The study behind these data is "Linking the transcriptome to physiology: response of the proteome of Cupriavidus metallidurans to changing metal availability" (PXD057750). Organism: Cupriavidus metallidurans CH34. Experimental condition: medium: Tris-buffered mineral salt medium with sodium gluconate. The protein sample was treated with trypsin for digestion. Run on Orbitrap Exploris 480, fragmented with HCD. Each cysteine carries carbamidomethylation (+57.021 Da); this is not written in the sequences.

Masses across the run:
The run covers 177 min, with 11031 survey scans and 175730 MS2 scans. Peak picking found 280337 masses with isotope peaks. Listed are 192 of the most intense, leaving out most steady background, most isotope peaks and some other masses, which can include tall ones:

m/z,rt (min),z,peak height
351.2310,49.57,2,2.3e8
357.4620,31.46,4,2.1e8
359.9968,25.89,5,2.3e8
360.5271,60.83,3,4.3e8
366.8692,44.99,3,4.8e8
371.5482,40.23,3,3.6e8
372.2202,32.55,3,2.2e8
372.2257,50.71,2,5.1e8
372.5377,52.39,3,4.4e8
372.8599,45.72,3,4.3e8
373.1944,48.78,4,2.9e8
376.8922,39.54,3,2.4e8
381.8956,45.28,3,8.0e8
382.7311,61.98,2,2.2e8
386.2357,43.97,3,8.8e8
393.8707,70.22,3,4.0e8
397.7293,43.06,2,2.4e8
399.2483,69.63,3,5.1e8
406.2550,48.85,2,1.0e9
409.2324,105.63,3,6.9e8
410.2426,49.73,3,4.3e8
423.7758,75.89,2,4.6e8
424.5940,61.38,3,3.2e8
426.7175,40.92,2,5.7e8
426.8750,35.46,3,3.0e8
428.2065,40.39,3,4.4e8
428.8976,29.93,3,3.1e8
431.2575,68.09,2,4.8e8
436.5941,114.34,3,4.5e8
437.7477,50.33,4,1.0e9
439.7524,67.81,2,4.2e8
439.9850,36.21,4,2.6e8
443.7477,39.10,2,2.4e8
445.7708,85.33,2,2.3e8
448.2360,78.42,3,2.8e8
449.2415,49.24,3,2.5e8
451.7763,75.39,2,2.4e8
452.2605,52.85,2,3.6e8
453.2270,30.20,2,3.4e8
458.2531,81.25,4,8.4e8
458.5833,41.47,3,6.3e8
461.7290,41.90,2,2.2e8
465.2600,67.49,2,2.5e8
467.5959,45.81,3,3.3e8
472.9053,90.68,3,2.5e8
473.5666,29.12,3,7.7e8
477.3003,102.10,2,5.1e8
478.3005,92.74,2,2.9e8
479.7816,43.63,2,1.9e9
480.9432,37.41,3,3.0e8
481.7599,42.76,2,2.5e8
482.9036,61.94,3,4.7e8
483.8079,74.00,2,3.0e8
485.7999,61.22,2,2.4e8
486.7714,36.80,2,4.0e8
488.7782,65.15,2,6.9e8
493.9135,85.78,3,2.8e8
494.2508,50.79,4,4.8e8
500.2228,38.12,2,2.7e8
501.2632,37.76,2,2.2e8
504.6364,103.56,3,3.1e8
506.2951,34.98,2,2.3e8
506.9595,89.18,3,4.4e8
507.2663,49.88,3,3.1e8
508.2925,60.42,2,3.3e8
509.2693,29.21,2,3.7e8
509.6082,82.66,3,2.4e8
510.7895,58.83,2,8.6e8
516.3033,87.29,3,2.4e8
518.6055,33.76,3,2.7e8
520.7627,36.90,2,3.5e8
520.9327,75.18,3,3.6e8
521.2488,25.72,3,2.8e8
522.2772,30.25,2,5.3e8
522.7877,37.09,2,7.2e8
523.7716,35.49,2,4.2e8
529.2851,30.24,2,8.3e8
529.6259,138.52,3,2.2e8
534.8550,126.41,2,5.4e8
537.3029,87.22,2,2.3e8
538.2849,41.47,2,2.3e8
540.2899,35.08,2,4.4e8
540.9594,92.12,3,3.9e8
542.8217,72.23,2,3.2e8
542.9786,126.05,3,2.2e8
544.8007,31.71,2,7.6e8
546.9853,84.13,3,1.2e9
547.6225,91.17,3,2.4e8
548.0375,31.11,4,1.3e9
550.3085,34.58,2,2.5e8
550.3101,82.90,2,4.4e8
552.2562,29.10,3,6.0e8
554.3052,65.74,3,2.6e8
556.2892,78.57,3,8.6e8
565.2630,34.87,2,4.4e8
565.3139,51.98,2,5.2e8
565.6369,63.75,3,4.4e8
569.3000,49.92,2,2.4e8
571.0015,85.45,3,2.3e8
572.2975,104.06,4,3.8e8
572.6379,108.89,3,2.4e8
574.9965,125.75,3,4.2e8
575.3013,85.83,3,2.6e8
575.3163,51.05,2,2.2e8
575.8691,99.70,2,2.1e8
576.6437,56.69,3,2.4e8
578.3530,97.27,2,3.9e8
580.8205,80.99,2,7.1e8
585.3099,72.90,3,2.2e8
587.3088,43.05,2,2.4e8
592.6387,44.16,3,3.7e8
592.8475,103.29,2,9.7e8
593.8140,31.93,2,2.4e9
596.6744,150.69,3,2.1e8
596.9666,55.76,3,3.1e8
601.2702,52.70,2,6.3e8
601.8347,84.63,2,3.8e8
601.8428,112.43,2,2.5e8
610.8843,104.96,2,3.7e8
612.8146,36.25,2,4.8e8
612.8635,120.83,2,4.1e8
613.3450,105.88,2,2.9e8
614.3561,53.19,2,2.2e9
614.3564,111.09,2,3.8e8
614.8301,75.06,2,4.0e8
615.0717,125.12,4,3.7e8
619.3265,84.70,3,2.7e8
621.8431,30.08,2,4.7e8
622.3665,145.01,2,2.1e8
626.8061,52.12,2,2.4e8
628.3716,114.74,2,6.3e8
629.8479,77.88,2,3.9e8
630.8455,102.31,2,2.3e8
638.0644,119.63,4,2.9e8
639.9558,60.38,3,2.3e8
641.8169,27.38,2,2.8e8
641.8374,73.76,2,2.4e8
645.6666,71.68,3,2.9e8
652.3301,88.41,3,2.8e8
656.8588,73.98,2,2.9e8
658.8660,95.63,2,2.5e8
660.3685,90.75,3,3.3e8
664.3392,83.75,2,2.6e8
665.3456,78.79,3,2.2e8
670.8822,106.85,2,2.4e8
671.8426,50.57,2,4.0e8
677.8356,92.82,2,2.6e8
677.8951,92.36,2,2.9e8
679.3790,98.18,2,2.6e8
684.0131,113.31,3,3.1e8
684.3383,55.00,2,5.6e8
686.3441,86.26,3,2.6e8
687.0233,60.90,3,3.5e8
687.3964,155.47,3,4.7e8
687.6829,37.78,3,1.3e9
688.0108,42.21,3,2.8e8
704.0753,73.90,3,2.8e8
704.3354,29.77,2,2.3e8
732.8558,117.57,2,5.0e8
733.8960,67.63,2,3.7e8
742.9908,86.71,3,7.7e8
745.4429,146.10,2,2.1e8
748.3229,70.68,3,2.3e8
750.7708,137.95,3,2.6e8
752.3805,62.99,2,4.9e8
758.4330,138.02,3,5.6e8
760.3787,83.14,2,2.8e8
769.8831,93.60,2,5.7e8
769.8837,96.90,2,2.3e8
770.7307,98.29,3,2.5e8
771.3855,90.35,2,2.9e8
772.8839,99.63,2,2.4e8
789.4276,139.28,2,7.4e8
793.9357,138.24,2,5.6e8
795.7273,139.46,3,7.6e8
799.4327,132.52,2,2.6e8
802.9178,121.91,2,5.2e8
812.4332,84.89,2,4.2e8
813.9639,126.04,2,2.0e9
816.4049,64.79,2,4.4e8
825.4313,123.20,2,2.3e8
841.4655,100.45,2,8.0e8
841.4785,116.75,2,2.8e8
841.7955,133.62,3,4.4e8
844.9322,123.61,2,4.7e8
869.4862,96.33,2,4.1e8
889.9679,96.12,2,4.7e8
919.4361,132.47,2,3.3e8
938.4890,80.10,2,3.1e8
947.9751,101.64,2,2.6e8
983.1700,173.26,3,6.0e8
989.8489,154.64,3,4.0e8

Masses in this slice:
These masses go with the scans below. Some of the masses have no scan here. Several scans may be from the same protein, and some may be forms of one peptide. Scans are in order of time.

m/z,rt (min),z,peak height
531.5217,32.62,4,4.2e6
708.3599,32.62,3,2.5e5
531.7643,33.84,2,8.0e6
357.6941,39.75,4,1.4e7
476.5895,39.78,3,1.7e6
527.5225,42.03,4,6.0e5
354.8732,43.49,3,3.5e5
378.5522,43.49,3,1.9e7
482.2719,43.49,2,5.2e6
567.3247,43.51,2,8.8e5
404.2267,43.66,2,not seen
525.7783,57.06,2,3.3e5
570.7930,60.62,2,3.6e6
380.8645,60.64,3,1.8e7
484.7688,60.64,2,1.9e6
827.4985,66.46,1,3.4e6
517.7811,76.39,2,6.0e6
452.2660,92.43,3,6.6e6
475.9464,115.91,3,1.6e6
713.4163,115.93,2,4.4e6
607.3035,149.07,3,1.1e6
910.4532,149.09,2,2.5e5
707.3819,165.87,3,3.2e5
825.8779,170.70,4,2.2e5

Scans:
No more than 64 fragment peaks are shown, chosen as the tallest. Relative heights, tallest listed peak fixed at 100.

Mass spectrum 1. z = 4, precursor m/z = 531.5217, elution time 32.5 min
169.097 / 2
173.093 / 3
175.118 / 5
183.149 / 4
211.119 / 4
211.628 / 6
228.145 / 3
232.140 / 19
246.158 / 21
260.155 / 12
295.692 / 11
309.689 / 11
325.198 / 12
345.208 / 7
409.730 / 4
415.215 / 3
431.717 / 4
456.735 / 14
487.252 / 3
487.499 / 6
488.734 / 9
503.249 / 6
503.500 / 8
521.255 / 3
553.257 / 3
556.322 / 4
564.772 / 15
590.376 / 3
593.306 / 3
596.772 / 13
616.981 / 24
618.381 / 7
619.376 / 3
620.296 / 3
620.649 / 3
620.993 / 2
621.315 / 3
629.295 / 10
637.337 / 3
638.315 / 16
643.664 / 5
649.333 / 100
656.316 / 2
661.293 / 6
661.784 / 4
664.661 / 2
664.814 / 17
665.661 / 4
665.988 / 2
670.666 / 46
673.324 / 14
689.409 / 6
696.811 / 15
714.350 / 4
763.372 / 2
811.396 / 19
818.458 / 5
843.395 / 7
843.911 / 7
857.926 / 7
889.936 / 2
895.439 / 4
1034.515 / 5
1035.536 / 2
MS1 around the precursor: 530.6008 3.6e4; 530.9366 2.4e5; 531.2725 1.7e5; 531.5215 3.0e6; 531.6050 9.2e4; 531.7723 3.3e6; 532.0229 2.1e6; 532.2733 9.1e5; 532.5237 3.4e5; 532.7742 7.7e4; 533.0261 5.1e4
Annotation: 670.666 = y18^3, 232.140 = y2, 811.396 = y15-CH4SO^2, 664.814 = y12-CH4SO^2, 638.315 = y17^3, 696.811 = y12^2, 564.772 = y10-CH4SO^2, 456.735 = y8-CH4SO^2, 673.324 = y6, 596.772 = y10^2, 325.198 = internal-PAR, 629.295 = y11-CH4SO^2, 488.734 = y8^2, 503.500 = y18^4+i, 843.395 = y15^2, 661.293 = y11^2, 503.249 = y18^4, 175.118 = y1, 183.149 = a2, 521.255 = y9-CH4SO^2, 553.257 = y9^2, 415.215 = y7^2
Plausible peptides:
1. IPARPPVAESEM[Oxidation]RPTNEGR [0.99]
Protein: Phenylalanine--tRNA ligase beta subunit (pheT, Q1LP75)

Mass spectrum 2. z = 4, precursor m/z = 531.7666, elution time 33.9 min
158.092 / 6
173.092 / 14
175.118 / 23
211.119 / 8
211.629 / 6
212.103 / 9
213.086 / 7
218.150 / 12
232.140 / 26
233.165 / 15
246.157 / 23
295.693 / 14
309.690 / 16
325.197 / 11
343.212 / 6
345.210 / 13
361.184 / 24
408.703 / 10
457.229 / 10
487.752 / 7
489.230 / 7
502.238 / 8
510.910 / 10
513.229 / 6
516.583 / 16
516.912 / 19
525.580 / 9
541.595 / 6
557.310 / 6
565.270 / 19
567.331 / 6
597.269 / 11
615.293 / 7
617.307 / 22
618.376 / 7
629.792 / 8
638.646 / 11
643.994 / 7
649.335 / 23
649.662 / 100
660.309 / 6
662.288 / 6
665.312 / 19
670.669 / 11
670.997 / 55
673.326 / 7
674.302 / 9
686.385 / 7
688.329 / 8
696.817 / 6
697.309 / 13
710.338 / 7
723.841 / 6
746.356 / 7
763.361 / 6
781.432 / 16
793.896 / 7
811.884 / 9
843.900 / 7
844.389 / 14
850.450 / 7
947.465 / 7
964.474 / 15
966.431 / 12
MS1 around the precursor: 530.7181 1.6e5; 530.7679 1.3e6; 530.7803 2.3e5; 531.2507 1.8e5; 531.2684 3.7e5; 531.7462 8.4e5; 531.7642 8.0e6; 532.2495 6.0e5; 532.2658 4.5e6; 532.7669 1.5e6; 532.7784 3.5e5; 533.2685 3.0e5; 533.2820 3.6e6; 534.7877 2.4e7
Compared with scan 1, the neutral mass is about 0.98 Da heavier. The peaks in common include that scan's y1 and y2. Shifted by that mass, divided by the ion's charge: scan 1's y6 to 674.302, y8^2 to 489.230, y10^2 to 597.269, y12^2 to 697.309, y15^2 to 843.900.
Annotation: 670.997 = y18^3, 232.140 = y2, 361.184 = y3, 175.118 = y1, 665.312 = y12-CH4SO^2, 565.270 = y10-CH4SO^2, 697.309 = y12^2, 597.269 = y10^2, 325.197 = internal-PAR, 638.646 = y17^3, 457.229 = y8-CH4SO^2, 674.302 = y6, 489.230 = y8^2, 843.900 = y15^2, 618.376 = internal-PARPPV, 158.092 = y1-NH3
Plausible peptides:
1. IPARPPVAESEM[Oxidation]RPTN[Deamidated]EGR [0.95]
Protein: Phenylalanine--tRNA ligase beta subunit (pheT, Q1LP75)

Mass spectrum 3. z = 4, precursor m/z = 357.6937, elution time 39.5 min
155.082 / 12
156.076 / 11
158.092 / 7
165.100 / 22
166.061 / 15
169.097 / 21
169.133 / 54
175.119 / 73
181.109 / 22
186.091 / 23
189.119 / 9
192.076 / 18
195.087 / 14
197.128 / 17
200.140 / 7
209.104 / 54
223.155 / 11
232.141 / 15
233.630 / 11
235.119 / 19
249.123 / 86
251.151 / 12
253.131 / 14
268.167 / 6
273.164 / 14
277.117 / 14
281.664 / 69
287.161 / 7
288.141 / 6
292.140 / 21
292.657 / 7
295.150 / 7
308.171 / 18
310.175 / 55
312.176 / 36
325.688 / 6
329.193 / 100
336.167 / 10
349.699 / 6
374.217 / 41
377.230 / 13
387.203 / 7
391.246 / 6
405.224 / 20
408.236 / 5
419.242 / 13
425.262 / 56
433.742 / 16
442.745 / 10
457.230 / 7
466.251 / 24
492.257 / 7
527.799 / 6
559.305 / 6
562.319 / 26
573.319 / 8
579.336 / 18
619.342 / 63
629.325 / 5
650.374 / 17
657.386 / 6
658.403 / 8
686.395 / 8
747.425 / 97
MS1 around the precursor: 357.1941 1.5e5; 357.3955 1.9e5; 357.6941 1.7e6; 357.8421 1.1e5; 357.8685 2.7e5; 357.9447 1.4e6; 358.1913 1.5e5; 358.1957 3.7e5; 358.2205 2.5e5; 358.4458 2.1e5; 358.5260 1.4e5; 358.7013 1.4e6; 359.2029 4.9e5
Annotation: 329.193 = y3, 747.425 = y7, 249.123 = a2, 175.119 = y1, 209.104 = internal-AH, 169.133 = internal-PV-CO, 374.217 = y7^2, 466.251 = y4, 181.109 = internal-AH-CO, 165.100 = y3^2, 292.140 = internal-HPG, 169.097 = internal-PA, 405.224 = internal-PVAH, 235.119 = internal-HP, 308.171 = internal-VAH, 579.336 = y5, 650.374 = y6, 197.128 = internal-PV, 232.141 = y2, 277.117 = b2, 419.242 = internal-HPAL, 155.082 = internal-PG, 251.151 = internal-LH, 233.630 = y4^2, 223.155 = internal-LH-CO, 442.745 = y8^2, 573.319 = internal-PVAHPA, 158.092 = y1-NH3, 268.167 = internal-PVA, 527.799 = y10^2, 325.688 = y6^2
Plausible peptides:
1. FEPVAHPALHPGR [0.99]
Protein: Phenylalanine--tRNA ligase beta subunit (pheT, Q1LP75)

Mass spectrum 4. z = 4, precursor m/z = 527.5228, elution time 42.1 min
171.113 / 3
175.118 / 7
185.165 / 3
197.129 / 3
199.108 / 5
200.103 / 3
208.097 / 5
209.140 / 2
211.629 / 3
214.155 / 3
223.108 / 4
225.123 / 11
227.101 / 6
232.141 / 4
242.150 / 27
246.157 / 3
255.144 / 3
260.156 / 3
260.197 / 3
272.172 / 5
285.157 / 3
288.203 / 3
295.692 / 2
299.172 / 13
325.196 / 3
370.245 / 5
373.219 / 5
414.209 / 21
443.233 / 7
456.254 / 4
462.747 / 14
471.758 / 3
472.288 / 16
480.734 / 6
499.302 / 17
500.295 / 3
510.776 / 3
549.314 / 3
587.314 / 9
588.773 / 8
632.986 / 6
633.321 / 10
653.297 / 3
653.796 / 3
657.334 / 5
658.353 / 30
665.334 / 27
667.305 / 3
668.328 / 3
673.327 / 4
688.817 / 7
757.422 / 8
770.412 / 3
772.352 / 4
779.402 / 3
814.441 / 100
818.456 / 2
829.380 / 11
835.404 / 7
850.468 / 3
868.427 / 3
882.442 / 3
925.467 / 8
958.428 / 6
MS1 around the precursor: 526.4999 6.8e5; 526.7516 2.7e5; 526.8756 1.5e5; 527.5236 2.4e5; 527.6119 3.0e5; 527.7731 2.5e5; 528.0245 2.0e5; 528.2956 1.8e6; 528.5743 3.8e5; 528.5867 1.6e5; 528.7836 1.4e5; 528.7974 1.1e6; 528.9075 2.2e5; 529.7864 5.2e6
Relative to scan 1, this peptide measures about 16.00 Da lighter. Recurring here: that scan's y1, y2 and y6. Shifted by that mass, divided by the ion's charge: that scan's y8^2 to 480.734, y10^2 to 588.773, y11^2 to 653.297, y12^2 to 688.817, y15^2 to 835.404.
Annotation: 665.334 = y18^3, 633.321 = y17^3+i, 588.773 = y10^2, 175.118 = y1, 835.404 = y15^2, 688.817 = y12^2, 632.986 = y17^3, 480.734 = y8^2, 673.327 = y6, 232.141 = y2, 653.796 = y11^2+i, 653.297 = y11^2
Plausible peptides:
1. IPARPPVAESEMRPTNEGR [0.99]
Protein: Phenylalanine--tRNA ligase beta subunit (pheT, Q1LP75)
Likely interfering peptide: LQGVADVTPR (2+, m/z 528.30): 242.150 = b2, 272.172 = y2, 299.172 = b3, 373.219 = y3, 472.288 = y4, 587.314 = y5, 658.353 = y6, 757.422 = y7, 814.441 = y8

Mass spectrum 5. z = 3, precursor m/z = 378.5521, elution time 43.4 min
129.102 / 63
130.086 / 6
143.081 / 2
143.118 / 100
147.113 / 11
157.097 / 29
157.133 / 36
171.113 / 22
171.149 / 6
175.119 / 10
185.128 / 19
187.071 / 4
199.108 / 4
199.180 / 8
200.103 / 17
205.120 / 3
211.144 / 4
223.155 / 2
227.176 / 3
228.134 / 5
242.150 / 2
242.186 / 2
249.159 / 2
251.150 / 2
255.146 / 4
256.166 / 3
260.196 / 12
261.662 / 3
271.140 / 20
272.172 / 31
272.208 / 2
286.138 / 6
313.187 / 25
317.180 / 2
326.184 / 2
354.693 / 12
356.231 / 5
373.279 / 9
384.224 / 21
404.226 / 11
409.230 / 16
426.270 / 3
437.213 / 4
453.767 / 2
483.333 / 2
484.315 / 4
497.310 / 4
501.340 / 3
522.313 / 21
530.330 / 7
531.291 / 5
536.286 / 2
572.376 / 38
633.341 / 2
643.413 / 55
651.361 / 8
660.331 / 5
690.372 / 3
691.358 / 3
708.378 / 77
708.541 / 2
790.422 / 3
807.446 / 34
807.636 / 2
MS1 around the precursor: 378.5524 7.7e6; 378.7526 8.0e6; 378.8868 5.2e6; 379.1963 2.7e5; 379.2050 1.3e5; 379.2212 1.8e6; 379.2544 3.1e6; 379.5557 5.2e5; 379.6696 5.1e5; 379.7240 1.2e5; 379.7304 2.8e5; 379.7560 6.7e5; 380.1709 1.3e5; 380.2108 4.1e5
Annotation: 143.118 = a2, 708.378 = y6, 129.102 = internal-VG-CO, 807.446 = y7, 272.172 = y2, 157.097 = internal-VG, 313.187 = internal-GVVG, 171.113 = b2, 522.313 = y4, 409.230 = y3, 354.693 = y6^2, 404.226 = y7^2, 175.119 = y1, 651.361 = y5, 286.138 = internal-VGE, 228.134 = b3, 255.146 = y2-NH3, 437.213 = internal-GELH, 187.071 = internal-GE, 261.662 = y4^2, 691.358 = y6-NH3, 690.372 = y6-H2O, 426.270 = b5, 205.120 = y3^2, 256.166 = internal-VGV, 790.422 = y7-NH3, 251.150 = internal-LH, 326.184 = y5^2, 223.155 = internal-LH-CO, 317.180 = y5-H2O^2, 453.767 = y8^2, 633.341 = y5-H2O
Plausible peptides:
1. AVGVVGELHPR [0.99]
Protein: Phenylalanine--tRNA ligase beta subunit (pheT, Q1LP75)

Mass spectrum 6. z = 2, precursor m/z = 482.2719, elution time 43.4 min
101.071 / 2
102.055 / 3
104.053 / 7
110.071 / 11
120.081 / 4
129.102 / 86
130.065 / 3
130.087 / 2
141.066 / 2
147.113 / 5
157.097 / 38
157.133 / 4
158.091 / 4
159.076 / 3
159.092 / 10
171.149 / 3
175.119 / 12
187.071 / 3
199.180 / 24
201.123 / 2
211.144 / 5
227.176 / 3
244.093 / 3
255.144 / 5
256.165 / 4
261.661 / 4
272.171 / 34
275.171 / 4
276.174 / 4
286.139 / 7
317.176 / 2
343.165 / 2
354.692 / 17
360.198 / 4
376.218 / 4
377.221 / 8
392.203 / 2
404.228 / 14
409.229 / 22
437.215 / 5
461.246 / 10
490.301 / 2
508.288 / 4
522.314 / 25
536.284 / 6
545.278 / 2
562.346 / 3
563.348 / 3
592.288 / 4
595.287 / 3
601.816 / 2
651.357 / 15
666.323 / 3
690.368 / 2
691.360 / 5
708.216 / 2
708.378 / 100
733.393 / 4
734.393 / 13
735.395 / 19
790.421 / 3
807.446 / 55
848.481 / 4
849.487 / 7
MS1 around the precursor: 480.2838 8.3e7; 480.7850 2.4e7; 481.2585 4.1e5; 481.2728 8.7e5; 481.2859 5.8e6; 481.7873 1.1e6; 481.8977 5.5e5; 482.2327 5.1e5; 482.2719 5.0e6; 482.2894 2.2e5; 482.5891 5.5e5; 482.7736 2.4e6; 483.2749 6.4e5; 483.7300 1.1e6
Compared with scan 5, this peptide measures about 170.11 Da lighter. The two peak together, so the shorter may have broken off the longer in the ion source. Shared peaks include that scan's y3, y4, y4^2, y5, y6, y6^2, y7 and y7^2. Moved by the same mass: that scan's b5 to 256.165 (b3 here).
Annotation: 708.378 = y6, 129.102 = a2, 807.446 = y7, 157.097 = b2, 272.171 = y2, 522.314 = y4, 409.229 = y3, 354.692 = y6^2, 651.357 = y5, 404.228 = y7^2, 175.119 = y1, 110.071 = Imm-H, 286.139 = internal-VGE, 437.215 = internal-GELH, 255.144 = y2-NH3, 261.661 = y4^2, 256.165 = b3, 158.091 = y1-NH3, 159.076 = internal-GE-CO, 187.071 = internal-GE, 102.055 = Imm-E, 790.421 = y7-NH3, 317.176 = y5-H2O^2, 392.203 = y3-NH3, 690.368 = y6-H2O
Plausible peptides:
1. GVVGELHPR [0.99]
Protein: Phenylalanine--tRNA ligase beta subunit (pheT, Q1LP75)

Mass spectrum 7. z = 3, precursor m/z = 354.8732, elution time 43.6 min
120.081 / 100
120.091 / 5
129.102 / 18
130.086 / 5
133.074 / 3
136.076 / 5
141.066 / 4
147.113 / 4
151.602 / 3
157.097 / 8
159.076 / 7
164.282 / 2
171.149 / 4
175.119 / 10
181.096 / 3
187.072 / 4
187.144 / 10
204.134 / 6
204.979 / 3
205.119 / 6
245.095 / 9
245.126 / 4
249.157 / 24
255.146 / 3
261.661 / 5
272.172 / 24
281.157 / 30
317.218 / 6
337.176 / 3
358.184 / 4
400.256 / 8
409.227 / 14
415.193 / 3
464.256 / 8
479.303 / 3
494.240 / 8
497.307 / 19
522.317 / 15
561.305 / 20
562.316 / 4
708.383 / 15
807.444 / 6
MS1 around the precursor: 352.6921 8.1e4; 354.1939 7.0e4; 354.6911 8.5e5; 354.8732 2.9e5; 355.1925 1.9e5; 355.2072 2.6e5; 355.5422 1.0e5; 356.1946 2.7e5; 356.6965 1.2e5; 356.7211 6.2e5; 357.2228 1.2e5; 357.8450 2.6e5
Against scan 5, this peptide measures about 71.04 Da lighter. The two peak together, so the shorter may have broken off the longer in the ion source. Shared peaks include that scan's y1, y2, y3, y3^2, y4, y4^2, y6 and y7. Moved by the same mass: scan 5's b3 to 157.097 (b2 here).
Annotation: 272.172 = y2, 129.102 = a2, 708.383 = y6, 522.317 = y4, 409.227 = y3, 175.119 = y1, 157.097 = b2, 807.444 = y7, 205.119 = y3^2, 261.661 = y4^2, 255.146 = y2-NH3
Plausible peptides:
1. VGVVGELHPR [0.99]
Protein: Phenylalanine--tRNA ligase beta subunit (pheT, Q1LP75)

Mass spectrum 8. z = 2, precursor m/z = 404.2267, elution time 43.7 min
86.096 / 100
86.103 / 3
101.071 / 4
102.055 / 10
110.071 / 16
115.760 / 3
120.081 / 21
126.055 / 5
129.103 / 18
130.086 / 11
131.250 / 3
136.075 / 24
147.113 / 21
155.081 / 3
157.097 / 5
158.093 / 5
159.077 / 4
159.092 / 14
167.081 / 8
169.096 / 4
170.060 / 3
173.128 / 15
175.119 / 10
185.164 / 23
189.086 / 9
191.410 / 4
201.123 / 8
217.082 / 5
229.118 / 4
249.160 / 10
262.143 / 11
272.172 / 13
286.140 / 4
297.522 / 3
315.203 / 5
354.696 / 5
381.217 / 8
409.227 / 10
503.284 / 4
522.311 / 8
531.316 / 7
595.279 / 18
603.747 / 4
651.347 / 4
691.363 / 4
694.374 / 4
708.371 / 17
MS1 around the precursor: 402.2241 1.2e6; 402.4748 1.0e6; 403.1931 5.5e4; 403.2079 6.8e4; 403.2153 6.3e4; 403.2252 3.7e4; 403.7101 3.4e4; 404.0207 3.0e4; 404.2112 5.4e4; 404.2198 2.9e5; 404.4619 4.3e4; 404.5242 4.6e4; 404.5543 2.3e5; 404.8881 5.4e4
Against scan 6, this peptide measures about 156.09 Da lighter. Shared peaks include that scan's y1, y2, y3, y4, y5, y6 and y6^2.
Annotation: 86.096 = Imm-L/I, 129.103 = a2, 708.371 = y6, 110.071 = Imm-H, 272.172 = y2, 102.055 = Imm-E, 175.119 = y1, 409.227 = y3, 522.311 = y4, 381.217 = b4-H2O, 157.097 = b2, 354.696 = y6^2, 158.093 = y1-NH3, 286.140 = b3, 651.347 = y5, 691.363 = y6-NH3
Plausible peptides:
1. VGELHPR [0.99]
Protein: Phenylalanine--tRNA ligase beta subunit (pheT, Q1LP75)

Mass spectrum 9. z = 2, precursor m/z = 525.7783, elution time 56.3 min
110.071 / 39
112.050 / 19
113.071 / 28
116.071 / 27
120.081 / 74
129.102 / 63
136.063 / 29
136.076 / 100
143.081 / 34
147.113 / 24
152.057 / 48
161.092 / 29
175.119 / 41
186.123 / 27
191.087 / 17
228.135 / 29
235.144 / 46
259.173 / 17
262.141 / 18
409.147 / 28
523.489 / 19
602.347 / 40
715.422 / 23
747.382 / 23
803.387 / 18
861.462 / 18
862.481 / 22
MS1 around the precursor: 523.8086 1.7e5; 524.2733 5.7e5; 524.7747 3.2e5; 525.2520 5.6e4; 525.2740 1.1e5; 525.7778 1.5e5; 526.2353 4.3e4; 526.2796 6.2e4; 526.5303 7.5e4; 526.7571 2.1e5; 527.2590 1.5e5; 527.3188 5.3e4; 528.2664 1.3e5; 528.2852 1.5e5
Annotation: 129.102 = y1-H2O, 602.347 = y6, 161.092 = a2, 147.113 = y1, 715.422 = y7, 862.481 = y8, 262.141 = y2
Plausible peptides:
1. STM[Oxidation]IGGLLDK [0.99]
Protein: Phenylalanine--tRNA ligase beta subunit (pheT, Q1LP75)

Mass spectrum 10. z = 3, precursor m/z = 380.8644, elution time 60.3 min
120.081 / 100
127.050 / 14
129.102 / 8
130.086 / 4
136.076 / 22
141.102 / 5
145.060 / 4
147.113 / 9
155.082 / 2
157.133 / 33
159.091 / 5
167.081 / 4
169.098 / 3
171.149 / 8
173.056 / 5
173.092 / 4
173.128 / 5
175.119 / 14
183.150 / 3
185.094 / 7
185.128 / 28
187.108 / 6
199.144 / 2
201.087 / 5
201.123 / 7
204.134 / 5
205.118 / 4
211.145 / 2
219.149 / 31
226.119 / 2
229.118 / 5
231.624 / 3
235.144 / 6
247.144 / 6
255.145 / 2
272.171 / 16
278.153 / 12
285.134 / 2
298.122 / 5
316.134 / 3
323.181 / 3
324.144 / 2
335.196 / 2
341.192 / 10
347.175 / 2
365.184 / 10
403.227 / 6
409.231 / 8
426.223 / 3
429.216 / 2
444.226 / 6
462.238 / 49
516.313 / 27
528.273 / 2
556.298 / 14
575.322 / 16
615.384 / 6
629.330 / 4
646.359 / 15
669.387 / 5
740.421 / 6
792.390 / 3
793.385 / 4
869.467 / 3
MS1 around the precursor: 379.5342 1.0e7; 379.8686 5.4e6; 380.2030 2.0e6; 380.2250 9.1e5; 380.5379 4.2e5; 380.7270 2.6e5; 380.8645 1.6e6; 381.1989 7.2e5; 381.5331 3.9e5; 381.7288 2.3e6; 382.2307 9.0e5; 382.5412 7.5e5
Annotation: 120.081 = Imm-F, 272.171 = y2, 556.298 = y4, 175.119 = y1, 409.231 = y3, 740.421 = y6, 173.056 = b2, 669.387 = y5, 205.118 = y3^2, 145.060 = a2, 869.467 = y7, 426.223 = y7-H2O^2, 335.196 = y5^2, 255.145 = y2-NH3
Plausible peptides:
1. GDVEALFHPR [0.99]
Protein: Phenylalanine--tRNA ligase beta subunit (pheT, Q1LP75)
Likely interfering peptide: LALPSMK (2+, m/z 380.23): 147.113 = y1, 185.128 = b2, 278.153 = y2, 365.184 = y3, 462.238 = y4, 575.322 = y5, 646.359 = y6

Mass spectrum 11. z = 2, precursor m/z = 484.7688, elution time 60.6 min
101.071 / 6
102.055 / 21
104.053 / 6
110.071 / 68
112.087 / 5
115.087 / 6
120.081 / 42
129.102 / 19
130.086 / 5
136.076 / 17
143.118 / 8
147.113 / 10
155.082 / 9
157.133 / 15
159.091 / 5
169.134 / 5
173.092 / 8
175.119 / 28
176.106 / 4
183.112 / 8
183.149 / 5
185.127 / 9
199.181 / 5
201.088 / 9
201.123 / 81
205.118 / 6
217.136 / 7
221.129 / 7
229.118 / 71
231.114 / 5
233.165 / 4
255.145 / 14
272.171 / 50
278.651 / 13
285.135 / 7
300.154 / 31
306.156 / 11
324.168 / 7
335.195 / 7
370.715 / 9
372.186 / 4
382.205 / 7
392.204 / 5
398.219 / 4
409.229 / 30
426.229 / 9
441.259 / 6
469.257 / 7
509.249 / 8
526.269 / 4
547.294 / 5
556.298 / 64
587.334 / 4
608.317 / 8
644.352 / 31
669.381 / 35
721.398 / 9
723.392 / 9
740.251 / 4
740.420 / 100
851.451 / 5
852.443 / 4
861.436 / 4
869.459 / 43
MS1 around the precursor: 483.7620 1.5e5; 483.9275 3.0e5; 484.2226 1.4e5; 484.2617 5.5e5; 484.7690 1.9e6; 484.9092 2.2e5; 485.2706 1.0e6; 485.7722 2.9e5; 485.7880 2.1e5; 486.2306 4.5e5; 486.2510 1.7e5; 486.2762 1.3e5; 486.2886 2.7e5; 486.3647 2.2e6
Relative to scan 10, this peptide measures about 172.05 Da lighter. The two peak together, so the shorter may have broken off the longer in the ion source. Recurring here: that scan's y1, y2, y3, y4, y5, y5^2, y6 and y7.
Annotation: 740.420 = y6, 201.123 = a2, 229.118 = b2, 110.071 = Imm-H, 556.298 = y4, 272.171 = y2, 869.459 = y7, 120.081 = Imm-F, 669.381 = y5, 300.154 = b3, 409.229 = y3, 175.119 = y1, 102.055 = Imm-E, 157.133 = internal-AL-CO, 255.145 = y2-NH3, 278.651 = y4^2, 185.127 = internal-AL, 723.392 = y6-NH3, 201.088 = internal-EA, 426.229 = y7-H2O^2, 370.715 = y6^2, 173.092 = internal-EA-CO, 335.195 = y5^2, 285.135 = internal-FH, 469.257 = internal-ALFH, 392.204 = y3-NH3, 112.087 = Imm-R-NH3, 851.451 = y7-H2O, 398.219 = internal-LFH
Plausible peptides:
1. VEALFHPR [0.99]
Protein: Phenylalanine--tRNA ligase beta subunit (pheT, Q1LP75)

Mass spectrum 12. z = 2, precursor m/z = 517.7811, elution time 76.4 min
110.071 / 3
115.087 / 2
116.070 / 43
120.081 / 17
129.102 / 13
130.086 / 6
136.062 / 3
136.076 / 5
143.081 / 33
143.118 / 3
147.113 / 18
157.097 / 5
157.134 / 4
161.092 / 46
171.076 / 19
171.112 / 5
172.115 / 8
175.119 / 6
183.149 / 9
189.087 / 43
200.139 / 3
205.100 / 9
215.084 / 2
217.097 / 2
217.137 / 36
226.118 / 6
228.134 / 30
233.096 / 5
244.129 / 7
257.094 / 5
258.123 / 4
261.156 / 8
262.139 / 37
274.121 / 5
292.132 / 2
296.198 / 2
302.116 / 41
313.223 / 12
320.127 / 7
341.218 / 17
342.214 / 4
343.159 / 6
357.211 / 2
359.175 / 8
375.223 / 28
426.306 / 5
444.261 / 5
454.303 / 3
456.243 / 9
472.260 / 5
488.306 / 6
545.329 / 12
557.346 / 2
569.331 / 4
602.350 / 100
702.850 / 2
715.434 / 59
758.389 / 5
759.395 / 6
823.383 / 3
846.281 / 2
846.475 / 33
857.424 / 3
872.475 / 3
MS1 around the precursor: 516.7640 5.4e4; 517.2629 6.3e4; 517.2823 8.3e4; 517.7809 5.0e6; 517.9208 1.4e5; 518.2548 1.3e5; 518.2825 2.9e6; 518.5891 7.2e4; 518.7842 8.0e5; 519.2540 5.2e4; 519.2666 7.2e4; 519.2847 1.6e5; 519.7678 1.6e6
Relative to scan 9, this peptide measures about 15.99 Da lighter. The peaks in common include that scan's y1, y2, y6 and y7. Moved by the same mass: that scan's y8 to 846.475.
Annotation: 602.350 = y6, 715.434 = y7, 161.092 = a2, 189.087 = b2, 302.116 = b3-H2O, 262.139 = y2, 846.475 = y8, 228.134 = internal-IGG, 375.223 = y3, 171.076 = b2-H2O, 147.113 = y1, 341.218 = internal-IGGL, 129.102 = y1-H2O, 545.329 = y5, 205.100 = internal-TM-CO, 359.175 = internal-MIGG, 320.127 = b3, 244.129 = y2-H2O, 130.086 = y1-NH3, 488.306 = y4, 233.096 = internal-TM, 171.112 = internal-IG, 143.118 = internal-IG-CO, 215.084 = internal-TM-H2O, 292.132 = a3, 357.211 = y3-H2O
Plausible peptides:
1. STMIGGLLDK [0.99]
Protein: Phenylalanine--tRNA ligase beta subunit (pheT, Q1LP75)

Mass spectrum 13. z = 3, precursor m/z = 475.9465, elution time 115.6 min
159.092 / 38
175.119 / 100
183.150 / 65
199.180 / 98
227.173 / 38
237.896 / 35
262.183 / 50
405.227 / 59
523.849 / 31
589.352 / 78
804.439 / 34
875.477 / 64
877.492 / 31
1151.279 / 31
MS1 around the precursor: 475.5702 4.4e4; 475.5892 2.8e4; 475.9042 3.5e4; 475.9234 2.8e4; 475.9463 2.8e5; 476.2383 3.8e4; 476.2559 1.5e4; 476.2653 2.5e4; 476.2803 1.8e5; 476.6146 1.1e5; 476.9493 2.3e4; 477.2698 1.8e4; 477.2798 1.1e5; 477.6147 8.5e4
Annotation: 175.119 = y1, 199.180 = a2, 589.352 = y5, 875.477 = y8, 405.227 = y3, 227.173 = b2, 804.439 = y7
Plausible peptides:
1. LLNPIASQLAVMR [0.99]
Protein: Phenylalanine--tRNA ligase beta subunit (pheT, Q1LP75)

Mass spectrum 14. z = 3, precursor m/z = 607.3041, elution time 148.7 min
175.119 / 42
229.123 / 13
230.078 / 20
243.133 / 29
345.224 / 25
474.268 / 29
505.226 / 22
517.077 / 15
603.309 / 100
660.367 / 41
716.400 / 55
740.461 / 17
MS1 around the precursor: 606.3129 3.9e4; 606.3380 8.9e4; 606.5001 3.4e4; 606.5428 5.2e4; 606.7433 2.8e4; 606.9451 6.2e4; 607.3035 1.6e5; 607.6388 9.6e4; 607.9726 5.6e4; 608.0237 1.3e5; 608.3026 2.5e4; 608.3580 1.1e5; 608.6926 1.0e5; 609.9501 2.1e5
Annotation: 603.309 = y5, 716.400 = y6, 175.119 = y1, 243.133 = internal-IE, 474.268 = y4, 345.224 = y3, 505.226 = b4, 229.123 = y4-NH3^2
Plausible peptides:
1. FDIEIEEDLIEEVAR [0.90]
Protein: Phenylalanine--tRNA ligase beta subunit (pheT, Q1LP75)

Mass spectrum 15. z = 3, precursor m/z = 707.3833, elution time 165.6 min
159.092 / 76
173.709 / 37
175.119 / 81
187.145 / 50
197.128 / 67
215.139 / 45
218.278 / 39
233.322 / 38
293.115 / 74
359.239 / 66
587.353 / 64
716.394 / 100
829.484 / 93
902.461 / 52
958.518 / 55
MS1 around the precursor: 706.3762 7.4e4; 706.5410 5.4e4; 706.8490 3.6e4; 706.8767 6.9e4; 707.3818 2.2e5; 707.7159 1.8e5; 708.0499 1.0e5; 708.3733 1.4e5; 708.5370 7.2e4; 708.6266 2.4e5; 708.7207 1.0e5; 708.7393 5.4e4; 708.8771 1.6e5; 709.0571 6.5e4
Annotation: 716.394 = y6, 829.484 = y7, 175.119 = y1, 293.115 = b2, 197.128 = internal-PV, 359.239 = y3, 587.353 = y5, 958.518 = y8, 902.461 = b8, 187.145 = internal-LT-CO, 215.139 = internal-LT
Plausible peptides:
1. YELTQAPVLFELELDALR [0.90]
Protein: Phenylalanine--tRNA ligase beta subunit (pheT, Q1LP75)

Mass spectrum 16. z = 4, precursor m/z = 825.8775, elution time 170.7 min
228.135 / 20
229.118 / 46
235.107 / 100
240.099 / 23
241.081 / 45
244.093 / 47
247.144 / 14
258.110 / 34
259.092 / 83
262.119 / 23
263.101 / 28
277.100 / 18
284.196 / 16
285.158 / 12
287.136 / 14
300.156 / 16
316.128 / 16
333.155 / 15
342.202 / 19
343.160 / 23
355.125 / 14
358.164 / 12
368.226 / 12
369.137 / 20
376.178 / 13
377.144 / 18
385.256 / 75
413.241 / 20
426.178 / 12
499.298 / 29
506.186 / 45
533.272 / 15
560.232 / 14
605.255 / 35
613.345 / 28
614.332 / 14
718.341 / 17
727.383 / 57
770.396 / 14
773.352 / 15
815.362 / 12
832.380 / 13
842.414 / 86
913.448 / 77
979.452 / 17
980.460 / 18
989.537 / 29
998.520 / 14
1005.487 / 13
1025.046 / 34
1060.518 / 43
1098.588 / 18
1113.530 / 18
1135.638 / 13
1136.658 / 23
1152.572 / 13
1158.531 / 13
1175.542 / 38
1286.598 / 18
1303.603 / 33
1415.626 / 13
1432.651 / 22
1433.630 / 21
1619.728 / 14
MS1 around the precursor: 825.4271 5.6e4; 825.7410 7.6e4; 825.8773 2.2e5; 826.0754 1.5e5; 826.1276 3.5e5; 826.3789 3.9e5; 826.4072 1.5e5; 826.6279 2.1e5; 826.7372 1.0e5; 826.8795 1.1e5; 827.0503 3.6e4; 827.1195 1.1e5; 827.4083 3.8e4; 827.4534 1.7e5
Annotation: 235.107 = a2, 842.414 = y7, 259.092 = internal-EE, 913.448 = y8, 385.256 = y3, 727.383 = y6, 244.093 = internal-NE, 229.118 = internal-EV, 241.081 = internal-EE-H2O, 506.186 = b4, 1060.518 = y9, 1175.542 = y10, 605.255 = b5, 258.110 = internal-EQ, 1303.603 = y11, 499.298 = y4, 263.101 = b2, 613.345 = y5, 240.099 = internal-EQ-H2O, 343.160 = internal-NEV, 262.119 = internal-FN, 1432.651 = y12, 228.135 = internal-IN, 342.202 = internal-EVI, 377.144 = b3, 980.460 = b8+i, 718.341 = b6, 979.452 = b8, 316.128 = internal-WE, 333.155 = internal-NFA, 247.144 = internal-FV, 1158.531 = y10-NH3, 1415.626 = y12-NH3, 832.380 = b7, 368.226 = y3-NH3, 815.362 = b7-NH3, 358.164 = internal-VEE
Plausible peptides:
1. DFNEVINFAFVEEQWEQDFADNNNPIR [0.99]
Protein: Phenylalanine--tRNA ligase beta subunit (pheT, Q1LP75)

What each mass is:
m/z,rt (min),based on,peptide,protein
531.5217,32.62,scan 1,IPARPPVAESEM[Oxidation]RPTNEGR,pheT
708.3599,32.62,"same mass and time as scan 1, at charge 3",IPARPPVAESEM[Oxidation]RPTNEGR,pheT
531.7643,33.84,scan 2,IPARPPVAESEM[Oxidation]RPTN[Deamidated]EGR,pheT
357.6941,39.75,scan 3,FEPVAHPALHPGR,pheT
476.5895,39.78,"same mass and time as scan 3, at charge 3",FEPVAHPALHPGR,pheT
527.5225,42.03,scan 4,IPARPPVAESEMRPTNEGR,pheT
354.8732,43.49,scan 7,VGVVGELHPR,pheT
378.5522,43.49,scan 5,AVGVVGELHPR,pheT
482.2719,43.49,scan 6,GVVGELHPR,pheT
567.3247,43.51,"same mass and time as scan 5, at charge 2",AVGVVGELHPR,pheT
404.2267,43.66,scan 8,VGELHPR,pheT
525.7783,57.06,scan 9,STM[Oxidation]IGGLLDK,pheT
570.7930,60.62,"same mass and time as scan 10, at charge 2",GDVEALFHPR,pheT
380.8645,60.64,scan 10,GDVEALFHPR,pheT
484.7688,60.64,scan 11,VEALFHPR,pheT
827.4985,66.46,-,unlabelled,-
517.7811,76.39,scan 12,STMIGGLLDK,pheT
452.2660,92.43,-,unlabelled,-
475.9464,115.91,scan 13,LLNPIASQLAVMR,pheT
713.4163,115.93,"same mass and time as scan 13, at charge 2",LLNPIASQLAVMR,pheT
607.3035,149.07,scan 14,FDIEIEEDLIEEVAR,pheT
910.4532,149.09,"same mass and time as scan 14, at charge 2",FDIEIEEDLIEEVAR,pheT
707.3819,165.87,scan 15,YELTQAPVLFELELDALR,pheT
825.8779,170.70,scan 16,DFNEVINFAFVEEQWEQDFADNNNPIR,pheT

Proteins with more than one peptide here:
- Scans 1, 2, 3, 4, 5, 6, 7, 8, 9, 10, 11, 12, 13, 14, 15 and 16: 13 peptides of Phenylalanine--tRNA ligase beta subunit (pheT, Q1LP75). These scans cover residues 462-476, 483-501, 515-564, 634-643, 647-659, 669-679 and 684-701 of its 815 residues.